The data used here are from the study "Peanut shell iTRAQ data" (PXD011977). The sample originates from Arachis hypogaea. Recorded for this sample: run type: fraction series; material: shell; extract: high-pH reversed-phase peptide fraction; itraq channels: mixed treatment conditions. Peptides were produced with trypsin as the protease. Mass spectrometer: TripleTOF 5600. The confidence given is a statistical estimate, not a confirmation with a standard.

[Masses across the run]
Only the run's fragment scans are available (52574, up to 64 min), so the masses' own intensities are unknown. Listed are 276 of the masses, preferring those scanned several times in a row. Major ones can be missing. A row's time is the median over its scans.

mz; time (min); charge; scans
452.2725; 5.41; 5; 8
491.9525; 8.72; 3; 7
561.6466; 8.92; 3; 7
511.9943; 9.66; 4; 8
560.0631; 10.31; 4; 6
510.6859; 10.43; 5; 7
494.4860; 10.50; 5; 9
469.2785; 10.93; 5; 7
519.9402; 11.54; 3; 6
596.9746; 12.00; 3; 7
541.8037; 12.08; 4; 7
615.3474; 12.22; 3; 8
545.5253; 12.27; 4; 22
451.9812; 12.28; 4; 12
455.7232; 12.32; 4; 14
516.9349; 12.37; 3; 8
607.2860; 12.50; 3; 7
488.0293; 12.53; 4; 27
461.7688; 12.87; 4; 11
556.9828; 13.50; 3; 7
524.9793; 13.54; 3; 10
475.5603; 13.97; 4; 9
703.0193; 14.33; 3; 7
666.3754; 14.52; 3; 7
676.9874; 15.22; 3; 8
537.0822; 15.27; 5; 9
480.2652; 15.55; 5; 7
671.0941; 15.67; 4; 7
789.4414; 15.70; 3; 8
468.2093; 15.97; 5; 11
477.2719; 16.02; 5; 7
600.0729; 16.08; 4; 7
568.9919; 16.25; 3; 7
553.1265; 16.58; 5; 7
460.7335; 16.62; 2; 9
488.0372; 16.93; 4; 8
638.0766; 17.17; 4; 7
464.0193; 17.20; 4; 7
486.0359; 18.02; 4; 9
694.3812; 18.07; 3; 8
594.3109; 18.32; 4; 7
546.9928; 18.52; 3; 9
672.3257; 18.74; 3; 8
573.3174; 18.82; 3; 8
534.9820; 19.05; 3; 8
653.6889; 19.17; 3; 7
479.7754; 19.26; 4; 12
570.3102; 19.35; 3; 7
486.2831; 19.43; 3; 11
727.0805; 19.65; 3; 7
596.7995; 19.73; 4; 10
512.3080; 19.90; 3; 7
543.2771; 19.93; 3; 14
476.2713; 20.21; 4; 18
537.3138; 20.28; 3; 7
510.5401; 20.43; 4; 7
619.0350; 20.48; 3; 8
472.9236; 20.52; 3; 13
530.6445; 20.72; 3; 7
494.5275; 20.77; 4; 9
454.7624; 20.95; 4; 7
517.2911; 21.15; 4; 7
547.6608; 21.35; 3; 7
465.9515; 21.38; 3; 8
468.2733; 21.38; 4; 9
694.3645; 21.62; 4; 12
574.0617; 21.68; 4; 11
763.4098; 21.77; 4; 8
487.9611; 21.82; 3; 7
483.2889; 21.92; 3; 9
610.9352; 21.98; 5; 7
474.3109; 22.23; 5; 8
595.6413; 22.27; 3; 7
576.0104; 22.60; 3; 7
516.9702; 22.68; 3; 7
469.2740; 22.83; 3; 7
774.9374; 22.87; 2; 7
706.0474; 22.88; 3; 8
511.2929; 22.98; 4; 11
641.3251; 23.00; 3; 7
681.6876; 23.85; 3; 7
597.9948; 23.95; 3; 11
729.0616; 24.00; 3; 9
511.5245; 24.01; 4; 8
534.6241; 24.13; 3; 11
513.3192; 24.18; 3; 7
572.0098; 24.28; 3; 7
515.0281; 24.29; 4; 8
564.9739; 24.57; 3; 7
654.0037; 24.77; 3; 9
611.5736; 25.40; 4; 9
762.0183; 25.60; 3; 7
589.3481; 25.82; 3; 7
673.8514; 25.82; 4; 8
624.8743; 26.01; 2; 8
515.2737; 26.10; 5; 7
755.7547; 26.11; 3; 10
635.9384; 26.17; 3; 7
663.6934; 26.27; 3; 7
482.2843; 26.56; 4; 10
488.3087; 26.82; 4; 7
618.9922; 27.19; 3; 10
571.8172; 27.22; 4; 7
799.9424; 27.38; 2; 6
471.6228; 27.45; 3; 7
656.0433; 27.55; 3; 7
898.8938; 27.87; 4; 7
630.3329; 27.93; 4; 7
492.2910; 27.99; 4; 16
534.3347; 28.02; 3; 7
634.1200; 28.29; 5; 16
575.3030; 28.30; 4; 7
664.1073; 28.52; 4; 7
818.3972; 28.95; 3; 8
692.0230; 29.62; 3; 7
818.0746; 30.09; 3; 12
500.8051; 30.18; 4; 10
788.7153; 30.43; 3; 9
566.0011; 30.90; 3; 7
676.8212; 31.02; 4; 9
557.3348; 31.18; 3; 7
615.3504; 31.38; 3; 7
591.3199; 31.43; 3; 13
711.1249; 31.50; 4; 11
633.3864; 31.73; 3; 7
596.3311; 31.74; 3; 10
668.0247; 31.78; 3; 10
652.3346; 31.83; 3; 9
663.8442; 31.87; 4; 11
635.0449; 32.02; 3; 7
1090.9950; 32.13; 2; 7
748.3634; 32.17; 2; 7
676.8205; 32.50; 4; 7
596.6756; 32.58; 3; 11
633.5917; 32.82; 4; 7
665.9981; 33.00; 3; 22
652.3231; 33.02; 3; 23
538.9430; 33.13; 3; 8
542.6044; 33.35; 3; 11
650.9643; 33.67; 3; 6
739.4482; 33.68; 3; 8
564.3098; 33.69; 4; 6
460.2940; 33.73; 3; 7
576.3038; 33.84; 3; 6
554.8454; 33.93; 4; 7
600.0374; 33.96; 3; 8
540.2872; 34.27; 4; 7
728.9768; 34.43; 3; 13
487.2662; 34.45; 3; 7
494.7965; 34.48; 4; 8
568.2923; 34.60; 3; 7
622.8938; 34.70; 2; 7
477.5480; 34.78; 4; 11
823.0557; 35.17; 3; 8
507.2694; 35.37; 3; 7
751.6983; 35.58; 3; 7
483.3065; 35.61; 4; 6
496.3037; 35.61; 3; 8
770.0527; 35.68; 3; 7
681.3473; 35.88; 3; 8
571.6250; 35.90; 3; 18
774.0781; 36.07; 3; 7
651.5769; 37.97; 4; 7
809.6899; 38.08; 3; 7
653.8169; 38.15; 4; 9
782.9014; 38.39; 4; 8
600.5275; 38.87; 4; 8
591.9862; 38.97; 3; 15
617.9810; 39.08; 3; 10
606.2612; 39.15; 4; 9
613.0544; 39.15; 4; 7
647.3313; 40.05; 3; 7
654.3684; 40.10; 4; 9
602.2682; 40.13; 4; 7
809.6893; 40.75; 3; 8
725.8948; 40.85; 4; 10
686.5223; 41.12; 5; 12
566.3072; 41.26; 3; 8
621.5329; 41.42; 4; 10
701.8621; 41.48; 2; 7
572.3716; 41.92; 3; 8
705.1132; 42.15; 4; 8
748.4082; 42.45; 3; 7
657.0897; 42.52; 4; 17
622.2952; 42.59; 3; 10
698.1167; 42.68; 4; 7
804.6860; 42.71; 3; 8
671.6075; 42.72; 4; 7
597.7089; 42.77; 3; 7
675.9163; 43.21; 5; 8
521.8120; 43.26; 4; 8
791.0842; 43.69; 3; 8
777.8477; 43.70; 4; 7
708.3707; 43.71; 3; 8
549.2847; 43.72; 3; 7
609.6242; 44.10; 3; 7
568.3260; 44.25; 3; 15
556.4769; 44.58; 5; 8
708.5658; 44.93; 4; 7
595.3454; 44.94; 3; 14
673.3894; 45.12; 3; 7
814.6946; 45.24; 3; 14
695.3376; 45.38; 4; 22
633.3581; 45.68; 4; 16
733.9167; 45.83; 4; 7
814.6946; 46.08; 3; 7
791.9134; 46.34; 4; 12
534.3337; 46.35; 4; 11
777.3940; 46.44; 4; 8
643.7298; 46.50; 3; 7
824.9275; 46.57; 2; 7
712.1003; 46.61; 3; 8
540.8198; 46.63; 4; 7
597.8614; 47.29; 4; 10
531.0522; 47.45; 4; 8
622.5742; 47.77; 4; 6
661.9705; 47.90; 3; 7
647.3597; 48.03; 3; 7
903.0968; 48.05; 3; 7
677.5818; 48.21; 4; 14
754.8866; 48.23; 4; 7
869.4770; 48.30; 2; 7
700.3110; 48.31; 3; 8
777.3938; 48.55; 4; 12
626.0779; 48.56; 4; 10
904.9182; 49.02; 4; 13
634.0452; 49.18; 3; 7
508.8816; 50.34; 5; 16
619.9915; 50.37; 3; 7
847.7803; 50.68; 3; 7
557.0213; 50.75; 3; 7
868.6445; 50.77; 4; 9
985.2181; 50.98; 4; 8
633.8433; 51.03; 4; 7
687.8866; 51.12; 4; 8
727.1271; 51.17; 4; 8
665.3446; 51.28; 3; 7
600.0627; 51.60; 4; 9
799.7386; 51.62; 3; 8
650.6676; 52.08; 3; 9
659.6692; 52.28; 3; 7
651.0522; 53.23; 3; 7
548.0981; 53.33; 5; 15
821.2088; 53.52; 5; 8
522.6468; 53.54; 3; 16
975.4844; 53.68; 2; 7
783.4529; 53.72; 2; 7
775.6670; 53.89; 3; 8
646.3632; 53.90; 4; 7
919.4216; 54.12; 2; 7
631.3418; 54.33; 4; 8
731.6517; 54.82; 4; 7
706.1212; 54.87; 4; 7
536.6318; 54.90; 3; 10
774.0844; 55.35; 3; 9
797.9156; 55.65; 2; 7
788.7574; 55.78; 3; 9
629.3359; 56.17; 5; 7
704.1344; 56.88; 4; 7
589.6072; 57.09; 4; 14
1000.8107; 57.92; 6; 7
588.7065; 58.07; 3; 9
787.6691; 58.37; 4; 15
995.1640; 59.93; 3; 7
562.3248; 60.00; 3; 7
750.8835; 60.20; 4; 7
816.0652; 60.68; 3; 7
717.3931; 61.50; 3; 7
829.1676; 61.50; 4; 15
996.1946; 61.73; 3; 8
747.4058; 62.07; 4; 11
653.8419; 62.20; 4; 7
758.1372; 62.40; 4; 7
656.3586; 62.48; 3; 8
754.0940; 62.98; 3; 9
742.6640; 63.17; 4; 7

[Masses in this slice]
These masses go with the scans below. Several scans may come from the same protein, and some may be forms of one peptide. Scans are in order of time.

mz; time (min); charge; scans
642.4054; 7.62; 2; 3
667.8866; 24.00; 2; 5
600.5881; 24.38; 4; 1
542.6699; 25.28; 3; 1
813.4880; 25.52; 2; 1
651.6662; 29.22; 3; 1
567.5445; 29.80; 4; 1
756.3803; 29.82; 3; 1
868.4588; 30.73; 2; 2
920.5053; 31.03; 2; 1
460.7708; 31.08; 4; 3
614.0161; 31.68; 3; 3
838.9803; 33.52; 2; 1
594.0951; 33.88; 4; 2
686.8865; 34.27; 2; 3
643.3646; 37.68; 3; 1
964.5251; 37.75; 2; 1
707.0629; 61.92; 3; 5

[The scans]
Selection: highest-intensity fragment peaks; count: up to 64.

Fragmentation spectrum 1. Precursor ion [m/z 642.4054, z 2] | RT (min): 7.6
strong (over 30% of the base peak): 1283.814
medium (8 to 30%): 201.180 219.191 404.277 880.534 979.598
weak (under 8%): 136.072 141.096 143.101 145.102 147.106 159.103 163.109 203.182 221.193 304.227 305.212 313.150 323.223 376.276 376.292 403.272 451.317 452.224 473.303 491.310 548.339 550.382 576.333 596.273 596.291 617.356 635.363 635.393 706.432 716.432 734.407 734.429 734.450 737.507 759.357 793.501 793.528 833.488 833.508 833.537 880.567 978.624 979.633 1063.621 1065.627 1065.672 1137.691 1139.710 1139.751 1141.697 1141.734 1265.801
Call: [+304.2054]-VSGSVVK[+304.2054]
Estimated probability: 99%
Source protein: Legume lectin domain-containing protein (Ahy_A09g041435, A0A445BCS5)
Peak labels:
mz,ion
305.212,whole tag
404.277,b1+
451.317,y1+
473.303,b2-H2O+
491.310,b2+
550.382,y2+
617.356,b4-H2O+
635.363,b4+
706.432,a5+
734.429,b5+
793.501,y5+
833.508,b6+
880.534,y6+

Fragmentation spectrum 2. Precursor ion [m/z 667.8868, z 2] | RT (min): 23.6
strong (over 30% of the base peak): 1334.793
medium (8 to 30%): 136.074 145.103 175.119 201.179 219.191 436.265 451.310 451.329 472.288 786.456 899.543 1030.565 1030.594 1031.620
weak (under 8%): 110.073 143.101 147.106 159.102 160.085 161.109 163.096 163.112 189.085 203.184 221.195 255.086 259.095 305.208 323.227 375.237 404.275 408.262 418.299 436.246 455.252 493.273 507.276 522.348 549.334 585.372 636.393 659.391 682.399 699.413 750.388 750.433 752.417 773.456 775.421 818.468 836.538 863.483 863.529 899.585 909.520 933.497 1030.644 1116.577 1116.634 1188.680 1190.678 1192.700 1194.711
Call: [+304.2054]-MLSNIPISR
Estimated probability: 99%
Source protein: ribose-phosphate diphosphokinase (Ahy_A07g031394, A0A444YEU5)
Peak labels:
mz,ion
175.119,y1+
375.237,y3+
408.262,a1+
436.246,b1+
472.288,y4+
549.334,b2+
585.372,y5+
659.391,parent-NH3++
682.399,y6-NH3+
699.413,y6+
786.456,y7+
863.483,b5+
899.543,y8+

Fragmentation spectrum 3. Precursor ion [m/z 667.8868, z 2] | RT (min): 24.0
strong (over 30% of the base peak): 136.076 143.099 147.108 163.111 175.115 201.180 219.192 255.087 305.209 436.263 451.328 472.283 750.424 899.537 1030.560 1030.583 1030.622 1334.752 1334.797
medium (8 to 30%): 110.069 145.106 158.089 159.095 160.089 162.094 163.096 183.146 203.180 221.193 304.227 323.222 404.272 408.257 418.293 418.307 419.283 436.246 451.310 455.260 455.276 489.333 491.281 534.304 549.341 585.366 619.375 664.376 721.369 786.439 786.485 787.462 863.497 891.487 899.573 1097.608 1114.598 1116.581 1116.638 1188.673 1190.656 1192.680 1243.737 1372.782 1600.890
The same precursor as scan 2 and at about the same time. The peaks in common include that scan's b1+, b2+, b5+, y4+, y5+, y7+ and y8+.
Call: [+304.2054]-MLSNIPISR
Estimated probability: 90%
Source protein: ribose-phosphate diphosphokinase (Ahy_A07g031394, A0A444YEU5)
Peak labels:
mz,ion
305.209,whole tag
408.257,a1+
436.246,b1+
455.260,y4-NH3+
472.283,y4+
549.341,b2+
585.366,y5+
750.424,b4+
786.439,y7+
863.497,b5+
899.537,y8+

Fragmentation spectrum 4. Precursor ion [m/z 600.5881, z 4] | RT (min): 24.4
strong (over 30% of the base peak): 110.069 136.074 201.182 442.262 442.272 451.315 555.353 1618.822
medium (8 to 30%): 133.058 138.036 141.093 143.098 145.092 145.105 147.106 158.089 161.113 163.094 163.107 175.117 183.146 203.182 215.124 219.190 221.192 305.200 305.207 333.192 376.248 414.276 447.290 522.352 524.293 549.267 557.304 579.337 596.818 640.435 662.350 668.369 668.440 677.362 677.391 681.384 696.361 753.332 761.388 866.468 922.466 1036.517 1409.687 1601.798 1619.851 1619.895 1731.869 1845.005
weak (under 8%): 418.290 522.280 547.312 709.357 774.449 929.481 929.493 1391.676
Call: [+304.2054]-HLLLPITDRNPYLSEGTR
Estimated probability: 99%
Source protein: UspA domain-containing protein (Ahy_A01g003926, A0A445EU74)
Peak labels:
mz,ion
110.069,imm H
136.074,imm Y
175.117,y1+
333.192,y3+
414.276,a1+
442.272,b1+
549.267,y5+
555.353,b2+
596.818,y10++
640.435,a3+
662.350,y6+
668.440,b3+
761.388,y13++
866.468,y15++
922.466,y8+
1036.517,y9+
1391.676,y12-NH3+
1601.798,y14-NH3+
1618.822,y14+
1731.869,y15+
1845.005,y16+

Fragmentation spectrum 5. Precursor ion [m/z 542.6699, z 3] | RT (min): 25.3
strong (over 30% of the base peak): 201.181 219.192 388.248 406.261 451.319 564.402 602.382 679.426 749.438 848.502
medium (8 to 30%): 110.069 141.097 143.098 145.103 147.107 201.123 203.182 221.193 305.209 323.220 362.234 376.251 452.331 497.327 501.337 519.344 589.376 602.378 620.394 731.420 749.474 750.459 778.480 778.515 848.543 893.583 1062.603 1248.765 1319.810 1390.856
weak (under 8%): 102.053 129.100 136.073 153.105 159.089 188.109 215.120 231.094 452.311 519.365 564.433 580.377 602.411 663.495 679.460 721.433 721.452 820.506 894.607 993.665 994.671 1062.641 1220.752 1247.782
Call: [+304.2054]-TITEVVDLK[+304.2054]
Estimated probability: 99%
Source protein: Legume lectin domain-containing protein (Ahy_A09g041435, A0A445BCS5)
Peak labels:
mz,ion
406.261,b1+
451.319,y1+
501.337,b2-H2O+
519.344,b2+
564.402,y2+
602.382,b3-H2O+
620.394,b3+
679.426,y3+
731.420,b4-H2O+
749.438,b4+
820.506,a5+
848.502,b5+
1062.603,b7+
1220.752,y8+

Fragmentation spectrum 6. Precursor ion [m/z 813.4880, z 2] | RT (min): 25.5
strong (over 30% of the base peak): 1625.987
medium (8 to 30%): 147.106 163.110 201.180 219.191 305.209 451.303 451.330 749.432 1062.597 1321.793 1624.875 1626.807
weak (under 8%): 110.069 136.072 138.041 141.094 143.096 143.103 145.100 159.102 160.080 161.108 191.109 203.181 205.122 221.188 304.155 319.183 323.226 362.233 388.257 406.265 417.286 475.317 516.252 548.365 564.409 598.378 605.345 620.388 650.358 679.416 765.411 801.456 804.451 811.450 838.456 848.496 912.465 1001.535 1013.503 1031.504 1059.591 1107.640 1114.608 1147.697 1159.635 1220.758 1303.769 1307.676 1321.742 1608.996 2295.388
The same neutral mass as scan 5, at another charge and at about the same time. Shared peaks include scan 5's b1+, b3+, b4+, b5+, b7+, y2+, y3+ and y8+.
Call: [+304.2054]-TITEVVDLK[+304.2054]
Estimated probability: 85%
Source protein: Legume lectin domain-containing protein (Ahy_A09g041435, A0A445BCS5)
Peak labels:
mz,ion
305.209,whole tag
406.265,b1+
564.409,y2+
620.388,b3+
679.416,y3+
749.432,b4+
848.496,b5+
1062.597,b7+
1107.640,y7+
1220.758,y8+
1625.987,parent+

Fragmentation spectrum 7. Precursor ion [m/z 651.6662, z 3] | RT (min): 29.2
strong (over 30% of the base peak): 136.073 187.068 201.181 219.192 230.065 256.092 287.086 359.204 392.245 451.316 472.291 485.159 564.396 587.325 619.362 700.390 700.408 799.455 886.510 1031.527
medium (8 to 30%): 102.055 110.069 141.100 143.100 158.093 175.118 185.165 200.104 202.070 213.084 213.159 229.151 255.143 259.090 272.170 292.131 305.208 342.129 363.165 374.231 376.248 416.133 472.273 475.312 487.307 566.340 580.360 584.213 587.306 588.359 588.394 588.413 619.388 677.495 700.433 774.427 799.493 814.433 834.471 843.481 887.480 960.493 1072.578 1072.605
Call: unknown

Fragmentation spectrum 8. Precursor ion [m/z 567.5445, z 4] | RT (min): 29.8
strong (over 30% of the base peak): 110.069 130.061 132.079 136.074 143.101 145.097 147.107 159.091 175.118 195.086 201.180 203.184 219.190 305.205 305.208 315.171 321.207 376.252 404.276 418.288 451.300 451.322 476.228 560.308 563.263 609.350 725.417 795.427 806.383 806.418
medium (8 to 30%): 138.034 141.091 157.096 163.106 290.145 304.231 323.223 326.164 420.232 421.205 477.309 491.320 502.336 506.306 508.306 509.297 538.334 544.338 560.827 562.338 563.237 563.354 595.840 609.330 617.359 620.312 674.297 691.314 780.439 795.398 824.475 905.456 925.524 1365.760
Call: [+304.2054]-VSAYVTHGVFPNQSWDR
Estimated probability: 99%
Source protein: ribose-phosphate diphosphokinase (Ahy_A07g031394, A0A444YEU5)
Peak labels:
mz,ion
110.069,imm H
136.074,imm Y
159.091,imm W
175.118,y1+
290.145,y2+
404.276,b1+
421.205,int(SAYV)
476.228,y3+
491.320,b2+
544.338,b3-H2O+
560.308,b8++
563.263,y4+
674.297,y5-NH3+
691.314,y5+
725.417,b4+
824.475,b5+
925.524,b6+
1365.760,b10+

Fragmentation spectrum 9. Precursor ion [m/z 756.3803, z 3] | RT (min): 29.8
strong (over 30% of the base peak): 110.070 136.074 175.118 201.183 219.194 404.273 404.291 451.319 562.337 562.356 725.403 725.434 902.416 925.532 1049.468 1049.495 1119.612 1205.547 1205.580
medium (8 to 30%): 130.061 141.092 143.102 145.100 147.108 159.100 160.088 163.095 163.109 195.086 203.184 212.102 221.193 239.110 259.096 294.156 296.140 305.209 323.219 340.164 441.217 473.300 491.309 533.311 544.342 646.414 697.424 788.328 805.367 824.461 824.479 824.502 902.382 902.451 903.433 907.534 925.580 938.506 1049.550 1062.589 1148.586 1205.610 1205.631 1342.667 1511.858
The same neutral mass as scan 8, in a different charge state and at about the same time. Shared peaks include that scan's b1+, b2+, b4+, b5+, b6+ and y1+.
Call: [+304.2054]-VSAYVTHGVFPNQSWDR
Estimated probability: 99%
Source protein: ribose-phosphate diphosphokinase (Ahy_A07g031394, A0A444YEU5)
Peak labels:
mz,ion
110.070,imm H
136.074,imm Y
175.118,y1+
195.086,int(HG)
212.102,int(PN)
294.156,int(HGV)
340.164,int(PNQ)
404.273,b1+
473.300,b2-H2O+
491.309,b2+
544.342,b3-H2O+
562.356,b3+
697.424,a4+
725.403,b4+
788.328,y6-NH3+
805.367,y6+
824.479,b5+
902.416,y7+
907.534,b6-H2O+
925.532,b6+
1049.468,y8+
1062.589,b7+
1119.612,b8+
1205.580,y10+

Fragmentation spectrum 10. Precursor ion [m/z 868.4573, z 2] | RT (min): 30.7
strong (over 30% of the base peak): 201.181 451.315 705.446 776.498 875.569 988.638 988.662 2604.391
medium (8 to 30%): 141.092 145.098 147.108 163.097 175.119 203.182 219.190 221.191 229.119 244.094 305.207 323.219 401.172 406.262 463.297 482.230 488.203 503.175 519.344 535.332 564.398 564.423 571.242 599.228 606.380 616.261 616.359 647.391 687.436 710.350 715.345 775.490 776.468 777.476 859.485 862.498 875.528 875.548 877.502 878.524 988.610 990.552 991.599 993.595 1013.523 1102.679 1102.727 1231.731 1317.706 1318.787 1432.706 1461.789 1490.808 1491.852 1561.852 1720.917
Call: [+304.2054]-TLSVAVINESGDIN
Estimated probability: 99%
Source protein: Legume lectin domain-containing protein (Ahy_A09g041435, A0A445BCS5)
Peak labels:
mz,ion
229.119,y2-NH3+
401.172,y4-NH3+
406.262,b1+
488.203,y5-NH3+
519.344,b2+
606.380,b3+
616.261,y6-H2O+
687.436,b4-H2O+
705.446,b4+
875.548,b6+
988.638,b7+
1102.679,b8+
1231.731,b9+
1490.808,b12+

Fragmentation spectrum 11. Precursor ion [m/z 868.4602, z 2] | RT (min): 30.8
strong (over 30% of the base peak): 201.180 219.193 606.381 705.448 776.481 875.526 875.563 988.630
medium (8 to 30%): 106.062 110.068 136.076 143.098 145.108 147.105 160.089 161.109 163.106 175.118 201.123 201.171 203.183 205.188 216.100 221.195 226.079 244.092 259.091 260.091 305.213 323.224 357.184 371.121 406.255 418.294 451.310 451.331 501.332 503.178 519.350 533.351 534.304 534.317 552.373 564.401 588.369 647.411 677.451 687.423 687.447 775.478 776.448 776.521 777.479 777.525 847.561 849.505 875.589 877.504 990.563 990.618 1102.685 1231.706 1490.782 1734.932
The same precursor as scan 10 and at about the same time. Shared peaks include that scan's b2+, b3+, b4+, b6+, b7+, b8+, b9+ and b12+.
Call: [+304.2054]-TLSVAVINESGDIN
Estimated probability: 99%
Source protein: Legume lectin domain-containing protein (Ahy_A09g041435, A0A445BCS5)
Peak labels:
mz,ion
305.213,whole tag
406.255,b1+
501.332,b2-H2O+
519.350,b2+
588.369,b3-H2O+
606.381,b3+
677.451,a4+
687.423,b4-H2O+
705.448,b4+
776.481,b5+
777.479,b5+ iso1
847.561,a6+
875.563,b6+
988.630,b7+
1102.685,b8+
1231.706,b9+
1490.782,b12+

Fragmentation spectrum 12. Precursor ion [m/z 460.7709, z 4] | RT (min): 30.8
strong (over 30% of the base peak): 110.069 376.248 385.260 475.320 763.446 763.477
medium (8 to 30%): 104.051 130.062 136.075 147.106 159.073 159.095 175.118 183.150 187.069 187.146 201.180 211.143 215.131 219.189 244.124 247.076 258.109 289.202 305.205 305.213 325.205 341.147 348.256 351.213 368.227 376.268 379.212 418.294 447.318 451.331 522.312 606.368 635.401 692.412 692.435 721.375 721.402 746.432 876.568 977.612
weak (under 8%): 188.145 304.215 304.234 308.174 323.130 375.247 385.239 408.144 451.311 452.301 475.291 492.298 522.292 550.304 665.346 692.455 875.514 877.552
Call: [+304.2054]-AVMDAATIAGLHPLR
Estimated probability: 99%
Source protein: Uncharacterized protein (Ahy_A07g037359, A0A445CIH8)
Peak labels:
mz,ion
104.051,imm M
110.069,imm H
175.118,y1+
183.150,int(PL-CO)
187.069,int(DA)
211.143,int(PL)
247.076,int(MD)
258.109,int(DAA)
305.213,whole tag
348.256,a1+
368.227,y3-NH3+
376.248,b1+
385.260,y3+
447.318,a2+
475.320,b2+
522.312,y4+
606.368,b3+
635.401,y5+
692.412,y6+
721.375,b4+
746.432,y7-NH3+
763.446,y7+

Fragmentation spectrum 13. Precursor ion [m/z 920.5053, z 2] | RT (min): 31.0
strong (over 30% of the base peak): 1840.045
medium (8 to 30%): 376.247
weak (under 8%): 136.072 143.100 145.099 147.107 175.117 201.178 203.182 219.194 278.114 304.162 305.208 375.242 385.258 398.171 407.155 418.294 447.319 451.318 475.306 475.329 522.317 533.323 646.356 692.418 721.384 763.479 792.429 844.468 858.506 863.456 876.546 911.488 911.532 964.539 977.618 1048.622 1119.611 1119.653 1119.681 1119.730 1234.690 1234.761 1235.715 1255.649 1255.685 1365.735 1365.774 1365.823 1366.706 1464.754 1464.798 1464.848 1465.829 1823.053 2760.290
The same neutral mass as scan 12, at another charge and at about the same time. Recurring here: that scan's b1+, b4+, y1+, y3+, y4+ and y6+.
Call: [+304.2054]-AVMDAATIAGLHPLR
Estimated probability: 99%
Source protein: Uncharacterized protein (Ahy_A07g037359, A0A445CIH8)
Peak labels:
mz,ion
175.117,y1+
376.247,b1+
385.258,y3+
447.319,a2+
522.317,y4+
692.418,y6+
721.384,b4+
792.429,b5+
863.456,b6+
876.546,y8+
911.532,parent-H2O++
1048.622,y10+
1119.653,y11+
1234.690,y12+
1365.735,y13+
1464.798,y14+
1840.045,parent+

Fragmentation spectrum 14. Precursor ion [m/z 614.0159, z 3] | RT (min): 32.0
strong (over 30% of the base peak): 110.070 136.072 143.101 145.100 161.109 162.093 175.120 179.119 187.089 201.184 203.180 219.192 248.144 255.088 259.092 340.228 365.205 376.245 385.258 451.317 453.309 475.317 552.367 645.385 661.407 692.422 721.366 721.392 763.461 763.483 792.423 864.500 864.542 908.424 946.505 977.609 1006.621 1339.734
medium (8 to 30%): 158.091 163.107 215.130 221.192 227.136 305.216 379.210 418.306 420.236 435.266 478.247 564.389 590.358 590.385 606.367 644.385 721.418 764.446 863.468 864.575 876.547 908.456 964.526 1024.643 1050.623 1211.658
Same neutral mass as scan 12, in a different charge state. Recurring here: scan 12's b1+, b2+, b3+, b4+, y1+, y3+, y6+ and y7+.
Call: [+304.2054]-AVMDAATIAGLHPLR
Estimated probability: 99%
Source protein: Uncharacterized protein (Ahy_A07g037359, A0A445CIH8)
Peak labels:
mz,ion
110.070,imm H
158.091,y1-NH3+
175.120,y1+
305.216,whole tag
376.245,b1+
379.210,int(AGLH)
385.258,y3+
475.317,b2+
606.367,b3+
692.422,y6+
721.392,b4+
763.461,y7+
792.423,b5+
863.468,b6+
876.547,y8+
946.505,b7-H2O+
964.526,b7+

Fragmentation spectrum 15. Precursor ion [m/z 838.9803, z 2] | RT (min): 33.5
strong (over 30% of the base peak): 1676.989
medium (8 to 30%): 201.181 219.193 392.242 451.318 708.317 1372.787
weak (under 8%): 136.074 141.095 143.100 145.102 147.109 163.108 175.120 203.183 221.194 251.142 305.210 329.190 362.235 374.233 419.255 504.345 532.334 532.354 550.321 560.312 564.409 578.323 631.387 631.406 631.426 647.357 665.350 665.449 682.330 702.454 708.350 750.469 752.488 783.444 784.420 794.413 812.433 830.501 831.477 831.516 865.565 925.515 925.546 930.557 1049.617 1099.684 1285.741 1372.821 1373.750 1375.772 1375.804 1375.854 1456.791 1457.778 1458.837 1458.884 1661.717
Call: [+304.2054]-SWSFISTLK[+304.2054]
Estimated probability: 99%
Source protein: Legume lectin domain-containing protein (Ahy_A09g041435, A0A445BCS5)
Peak labels:
mz,ion
305.210,whole tag
392.242,b1+
451.318,y1+
550.321,a2+
560.312,b2-H2O+
564.409,y2+
578.323,b2+
647.357,b3-H2O+
665.350,b3+
665.449,y3+
752.488,y4+
794.413,b4-H2O+
812.433,b4+
865.565,y5+
925.515,b5+
1099.684,y7+
1285.741,y8+
1676.989,parent+

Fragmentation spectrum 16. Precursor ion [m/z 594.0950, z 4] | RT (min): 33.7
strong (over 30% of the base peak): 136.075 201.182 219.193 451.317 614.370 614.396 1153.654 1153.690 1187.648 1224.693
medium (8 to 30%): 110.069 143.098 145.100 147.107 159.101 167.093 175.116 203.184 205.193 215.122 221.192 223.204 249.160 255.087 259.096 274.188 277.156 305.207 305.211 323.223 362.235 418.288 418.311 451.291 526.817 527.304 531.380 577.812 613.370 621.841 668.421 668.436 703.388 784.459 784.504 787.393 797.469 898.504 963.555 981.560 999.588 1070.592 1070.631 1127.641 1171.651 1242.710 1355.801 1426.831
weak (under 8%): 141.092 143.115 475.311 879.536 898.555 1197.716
Call: [+304.2054]-LLHETTATALAYGIYK[+304.2054]
Estimated probability: 99%
Source protein: Uncharacterized protein (Ahy_A07g037359, A0A445CIH8)
Peak labels:
mz,ion
110.069,imm H
136.075,imm Y
249.160,int(IY-CO)
277.156,int(IY)
305.211,whole tag
451.317,y1+
531.380,b2+
614.370,y2+
668.436,b3+
797.469,b4+
981.560,b6-H2O+
999.588,b6+
1070.631,b7+
1153.654,b8-H2O+
1171.651,b8+
1224.693,b9-H2O+
1242.710,b9+
1355.801,b10+
1426.831,b11+

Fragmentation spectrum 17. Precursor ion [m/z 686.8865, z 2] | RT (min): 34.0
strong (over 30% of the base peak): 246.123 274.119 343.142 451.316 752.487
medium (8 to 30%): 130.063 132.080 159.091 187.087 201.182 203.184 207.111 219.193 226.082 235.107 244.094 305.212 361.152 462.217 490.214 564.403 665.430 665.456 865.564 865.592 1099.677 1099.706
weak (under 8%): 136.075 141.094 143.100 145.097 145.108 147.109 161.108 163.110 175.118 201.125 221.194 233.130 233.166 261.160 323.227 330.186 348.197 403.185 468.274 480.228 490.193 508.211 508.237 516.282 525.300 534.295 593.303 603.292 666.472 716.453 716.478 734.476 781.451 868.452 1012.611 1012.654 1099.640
Against scan 15, the neutral mass is about 304.19 Da lighter. Shared peaks include scan 15's y1+, y2+, y3+, y4+, y5+ and y7+.
Call: SWSFISTLK[+304.2054]
Estimated probability: 99%
Source protein: Legume lectin domain-containing protein (Ahy_A09g041435, A0A445BCS5)
Peak labels:
mz,ion
159.091,imm W
201.125,int(IS)
207.111,int(SF-CO)
233.166,int(FI-CO)
235.107,int(SF)
246.123,a2+
261.160,int(FI)
274.119,b2+
305.212,whole tag
343.142,b3-H2O+
361.152,b3+
451.316,y1+
480.228,a4+
490.214,b4-H2O+
508.211,b4+
564.403,y2+
603.292,b5-H2O+
665.456,y3+
734.476,y4-H2O+
752.487,y4+
865.564,y5+
1012.654,y6+
1099.677,y7+

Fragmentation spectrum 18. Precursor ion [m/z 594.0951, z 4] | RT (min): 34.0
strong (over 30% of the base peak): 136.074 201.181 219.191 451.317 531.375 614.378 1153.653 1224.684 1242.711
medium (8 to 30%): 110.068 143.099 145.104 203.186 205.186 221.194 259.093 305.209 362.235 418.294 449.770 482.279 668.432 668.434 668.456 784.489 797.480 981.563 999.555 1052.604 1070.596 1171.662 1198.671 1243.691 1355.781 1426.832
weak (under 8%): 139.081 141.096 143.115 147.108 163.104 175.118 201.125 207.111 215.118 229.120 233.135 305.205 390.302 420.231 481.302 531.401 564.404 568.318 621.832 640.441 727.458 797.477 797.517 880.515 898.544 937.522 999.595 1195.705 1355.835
The same precursor as scan 16 and at about the same time. The peaks in common include that scan's b4+, b6+, b8+, b9+, b10+, b11+, y1+ and y2+.
Call: [+304.2054]-LLHETTATALAYGIYK[+304.2054]
Estimated probability: 99%
Source protein: Uncharacterized protein (Ahy_A07g037359, A0A445CIH8)
Peak labels:
mz,ion
136.074,imm Y
390.302,a1+
418.294,b1+
449.770,b5++
451.317,y1+
531.375,b2+
614.378,y2+
640.441,a3+
668.434,b3+
727.458,y3+
784.489,y4+
797.480,b4+
880.515,b14++
898.544,b5+
981.563,b6-H2O+
999.595,b6+
1052.604,b7-H2O+
1070.596,b7+
1153.653,b8-H2O+
1171.662,b8+
1224.684,b9-H2O+
1242.711,b9+
1355.781,b10+
1426.832,b11+

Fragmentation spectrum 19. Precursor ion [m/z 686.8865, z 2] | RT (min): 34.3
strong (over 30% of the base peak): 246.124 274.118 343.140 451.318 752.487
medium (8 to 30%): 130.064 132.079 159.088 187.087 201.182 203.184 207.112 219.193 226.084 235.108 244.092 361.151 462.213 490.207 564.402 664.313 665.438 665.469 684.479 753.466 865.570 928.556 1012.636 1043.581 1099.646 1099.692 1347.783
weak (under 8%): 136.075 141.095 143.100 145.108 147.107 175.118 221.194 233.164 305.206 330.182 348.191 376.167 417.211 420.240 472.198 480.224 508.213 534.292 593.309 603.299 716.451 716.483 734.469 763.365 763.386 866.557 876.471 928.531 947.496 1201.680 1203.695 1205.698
Same precursor as scan 17 and at about the same time. Shared peaks include that scan's b2+, b3+, b4+, y1+, y2+, y4+, y5+ and y6+.
Call: SWSFISTLK[+304.2054]
Estimated probability: 99%
Source protein: Legume lectin domain-containing protein (Ahy_A09g041435, A0A445BCS5)
Peak labels:
mz,ion
207.112,int(SF-CO)
235.108,int(SF)
246.124,a2+
274.118,b2+
330.182,int(SFI-H2O)
343.140,b3-H2O+
348.191,int(SFI)
361.151,b3+
451.318,y1+
480.224,a4+
490.207,b4-H2O+
508.213,b4+
564.402,y2+
603.299,b5-H2O+
665.438,y3+
734.469,y4-H2O+
752.487,y4+
865.570,y5+
1012.636,y6+
1099.646,y7+

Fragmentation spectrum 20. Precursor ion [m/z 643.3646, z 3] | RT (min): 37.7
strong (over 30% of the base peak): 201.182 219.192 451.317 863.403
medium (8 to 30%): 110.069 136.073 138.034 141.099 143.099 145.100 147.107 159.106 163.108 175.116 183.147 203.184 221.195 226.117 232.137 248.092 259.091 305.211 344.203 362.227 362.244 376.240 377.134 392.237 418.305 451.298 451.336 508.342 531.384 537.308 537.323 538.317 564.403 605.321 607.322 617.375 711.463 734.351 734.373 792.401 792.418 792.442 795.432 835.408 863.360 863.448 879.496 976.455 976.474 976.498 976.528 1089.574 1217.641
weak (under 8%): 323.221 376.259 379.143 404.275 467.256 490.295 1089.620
Call: [+304.2054]-GQDEEILQFLK[+304.2054]
Estimated probability: 99%
Source protein: Protein kinase domain-containing protein (Ahy_A10g047765, A0A445B3K4)
Peak labels:
mz,ion
305.211,whole tag
451.317,y1+
490.295,b2+
564.403,y2+
605.321,b3+
711.463,y3+
734.373,b4+
835.408,a5+
863.403,b5+
976.498,b6+
1089.574,b7+
1217.641,b8+

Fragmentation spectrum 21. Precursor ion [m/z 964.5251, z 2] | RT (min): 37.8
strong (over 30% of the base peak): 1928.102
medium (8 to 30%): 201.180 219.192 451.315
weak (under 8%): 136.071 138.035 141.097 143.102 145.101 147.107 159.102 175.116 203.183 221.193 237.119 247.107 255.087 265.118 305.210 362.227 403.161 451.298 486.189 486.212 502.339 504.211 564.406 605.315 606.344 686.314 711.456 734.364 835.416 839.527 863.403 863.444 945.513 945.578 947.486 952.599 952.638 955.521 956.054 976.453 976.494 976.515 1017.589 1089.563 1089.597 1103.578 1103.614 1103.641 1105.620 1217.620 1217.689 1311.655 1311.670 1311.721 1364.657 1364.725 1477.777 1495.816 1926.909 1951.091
Same neutral mass as scan 20, at another charge and at about the same time. Recurring here: that scan's b3+, b4+, b5+, b6+, b7+, b8+, y1+ and y2+.
Call: [+304.2054]-GQDEEILQFLK[+304.2054]
Estimated probability: 99%
Source protein: Protein kinase domain-containing protein (Ahy_A10g047765, A0A445B3K4)
Peak labels:
mz,ion
305.210,whole tag
362.227,b1+
451.315,y1+
564.406,y2+
605.315,b3+
734.364,b4+
839.527,y4+
863.403,b5+
952.599,y5+
956.054,parent-NH3++
976.494,b6+
1089.563,b7+
1217.620,b8+
1364.725,b9+
1477.777,b10+

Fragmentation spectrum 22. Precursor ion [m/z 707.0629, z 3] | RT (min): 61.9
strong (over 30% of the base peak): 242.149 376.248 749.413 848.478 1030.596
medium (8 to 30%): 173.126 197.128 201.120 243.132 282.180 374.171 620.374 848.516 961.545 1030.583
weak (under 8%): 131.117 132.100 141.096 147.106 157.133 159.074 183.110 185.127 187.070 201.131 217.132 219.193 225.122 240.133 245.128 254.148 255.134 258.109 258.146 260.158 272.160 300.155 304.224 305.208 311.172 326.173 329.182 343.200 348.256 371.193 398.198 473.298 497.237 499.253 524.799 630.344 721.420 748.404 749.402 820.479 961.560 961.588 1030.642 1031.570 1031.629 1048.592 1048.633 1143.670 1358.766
Call: [+304.2054]-APFEVLSLAGSIAN[+0.9840]ALQI
Estimated probability: 75%
Could also be: [+304.2054]-APFEVLSLAGSIANALQI with an M+1 precursor (15%)
The 1 Da shift has two readings: isotope or deamidation.
Source protein: ribose-phosphate diphosphokinase (Ahy_A07g031394, A0A444YEU5)
Peak labels, assuming the first:
mz,ion
132.100,y1+
157.133,int(LA-CO)
159.074,int(AN[+0.9840]-CO)
173.126,int(LS-CO)
183.110,int(LS-H2O)
185.127,int(LA)
187.070,int(AN[+0.9840])
201.120,int(LS)
217.132,int(PF-CO)
242.149,y2-H2O+
243.132,y2-NH3+
245.128,int(PF)
254.148,int(SLA-H2O)
258.109,int(AN[+0.9840]A)
260.158,y2+
272.160,int(SLA)
300.155,int(IAN[+0.9840])
305.208,whole tag
329.182,int(SLAG)
348.256,a1+
371.193,int(IAN[+0.9840]A)
374.171,int(PFE)
376.248,b1+
473.298,b2+
620.374,b3+
630.344,y6+
749.413,b4+
820.479,a5+
848.478,b5+
961.560,b6+
1030.583,b7-H2O+
1048.592,b7+
1143.670,b8-H2O+
1358.766,b11-H2O+

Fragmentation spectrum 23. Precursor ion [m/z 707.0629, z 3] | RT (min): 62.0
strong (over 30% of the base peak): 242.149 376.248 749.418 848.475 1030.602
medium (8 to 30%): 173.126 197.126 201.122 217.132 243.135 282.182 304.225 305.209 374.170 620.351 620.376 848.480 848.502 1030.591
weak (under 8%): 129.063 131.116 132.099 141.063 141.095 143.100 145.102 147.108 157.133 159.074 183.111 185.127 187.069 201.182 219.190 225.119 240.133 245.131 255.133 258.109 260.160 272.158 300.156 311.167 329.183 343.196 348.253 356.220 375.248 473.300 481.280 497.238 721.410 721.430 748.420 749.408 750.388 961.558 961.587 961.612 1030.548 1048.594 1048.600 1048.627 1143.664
Call: [+304.2054]-APFEVLSLAGSIAN[+0.9840]ALQI
Estimated probability: 45%
Could also be: [+304.2054]-APFEVLSLAGSIANALQI with an M+1 precursor (45%)
The 1 Da shift has two readings: isotope or deamidation.
Source protein: ribose-phosphate diphosphokinase (Ahy_A07g031394, A0A444YEU5)
Peak labels, assuming the first:
mz,ion
157.133,int(LA-CO)
183.111,int(LS-H2O)
185.127,int(LA)
187.069,int(AN[+0.9840])
201.122,int(LS)
242.149,y2-H2O+
243.135,y2-NH3+
258.109,int(AN[+0.9840]A)
260.160,y2+
272.158,int(SLA)
300.156,int(IAN[+0.9840])
329.183,int(SLAG)
348.253,a1+
356.220,y3-NH3+
374.170,int(PFE)
376.248,b1+
473.300,b2+
620.376,b3+
749.418,b4+
848.480,b5+
961.558,b6+
1030.591,b7-H2O+
1048.600,b7+
1143.664,b8-H2O+

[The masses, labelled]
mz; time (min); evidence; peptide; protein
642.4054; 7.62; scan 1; [+304.2054]-VSGSVVK[+304.2054]; Legume lectin domain-containing protein (A0A445BCS5)
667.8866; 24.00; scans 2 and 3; [+304.2054]-MLSNIPISR; ribose-phosphate diphosphokinase (A0A444YEU5)
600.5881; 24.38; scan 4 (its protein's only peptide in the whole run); [+304.2054]-HLLLPITDRNPYLSEGTR; UspA domain-containing protein (A0A445EU74) (rests on one peptide)
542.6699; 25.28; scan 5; [+304.2054]-TITEVVDLK[+304.2054]; Legume lectin domain-containing protein (A0A445BCS5)
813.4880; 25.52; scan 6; [+304.2054]-TITEVVDLK[+304.2054]; Legume lectin domain-containing protein (A0A445BCS5)
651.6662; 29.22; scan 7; unknown; -
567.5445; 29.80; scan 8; [+304.2054]-VSAYVTHGVFPNQSWDR; ribose-phosphate diphosphokinase (A0A444YEU5)
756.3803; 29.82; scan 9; [+304.2054]-VSAYVTHGVFPNQSWDR; ribose-phosphate diphosphokinase (A0A444YEU5)
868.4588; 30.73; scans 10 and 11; [+304.2054]-TLSVAVINESGDIN; Legume lectin domain-containing protein (A0A445BCS5)
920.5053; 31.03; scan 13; [+304.2054]-AVMDAATIAGLHPLR; Uncharacterized protein (A0A445CIH8)
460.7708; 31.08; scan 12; [+304.2054]-AVMDAATIAGLHPLR; Uncharacterized protein (A0A445CIH8)
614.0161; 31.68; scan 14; [+304.2054]-AVMDAATIAGLHPLR; Uncharacterized protein (A0A445CIH8)
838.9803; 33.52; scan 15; [+304.2054]-SWSFISTLK[+304.2054]; Legume lectin domain-containing protein (A0A445BCS5)
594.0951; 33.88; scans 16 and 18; [+304.2054]-LLHETTATALAYGIYK[+304.2054]; Uncharacterized protein (A0A445CIH8)
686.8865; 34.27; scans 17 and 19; SWSFISTLK[+304.2054]; Legume lectin domain-containing protein (A0A445BCS5)
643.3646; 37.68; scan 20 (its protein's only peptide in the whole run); [+304.2054]-GQDEEILQFLK[+304.2054]; Protein kinase domain-containing protein (A0A445B3K4) (rests on one peptide)
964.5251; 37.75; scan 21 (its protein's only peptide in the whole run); [+304.2054]-GQDEEILQFLK[+304.2054]; Protein kinase domain-containing protein (A0A445B3K4) (rests on one peptide)
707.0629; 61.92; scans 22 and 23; [+304.2054]-APFEVLSLAGSIAN[+0.9840]ALQI (uncertain); ribose-phosphate diphosphokinase (A0A444YEU5)

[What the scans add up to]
- Scans 1, 5, 6, 10, 11, 15, 17 and 19: 4 peptides of Legume lectin domain-containing protein (Ahy_A09g041435, A0A445BCS5). These scans cover residues 467-473, 484-506 and 533-541 of its 558 residues.
- Scans 2, 3, 8, 9, 22 and 23: 3 peptides of ribose-phosphate diphosphokinase (Ahy_A07g031394, A0A444YEU5). These scans cover residues 131-139, 263-279 and 311-328 of its 328 residues.
- Scans 12, 13, 14, 16 and 18: 2 peptides of Uncharacterized protein (Ahy_A07g037359, A0A445CIH8). These scans cover residues 155-185 of its 1769 residues.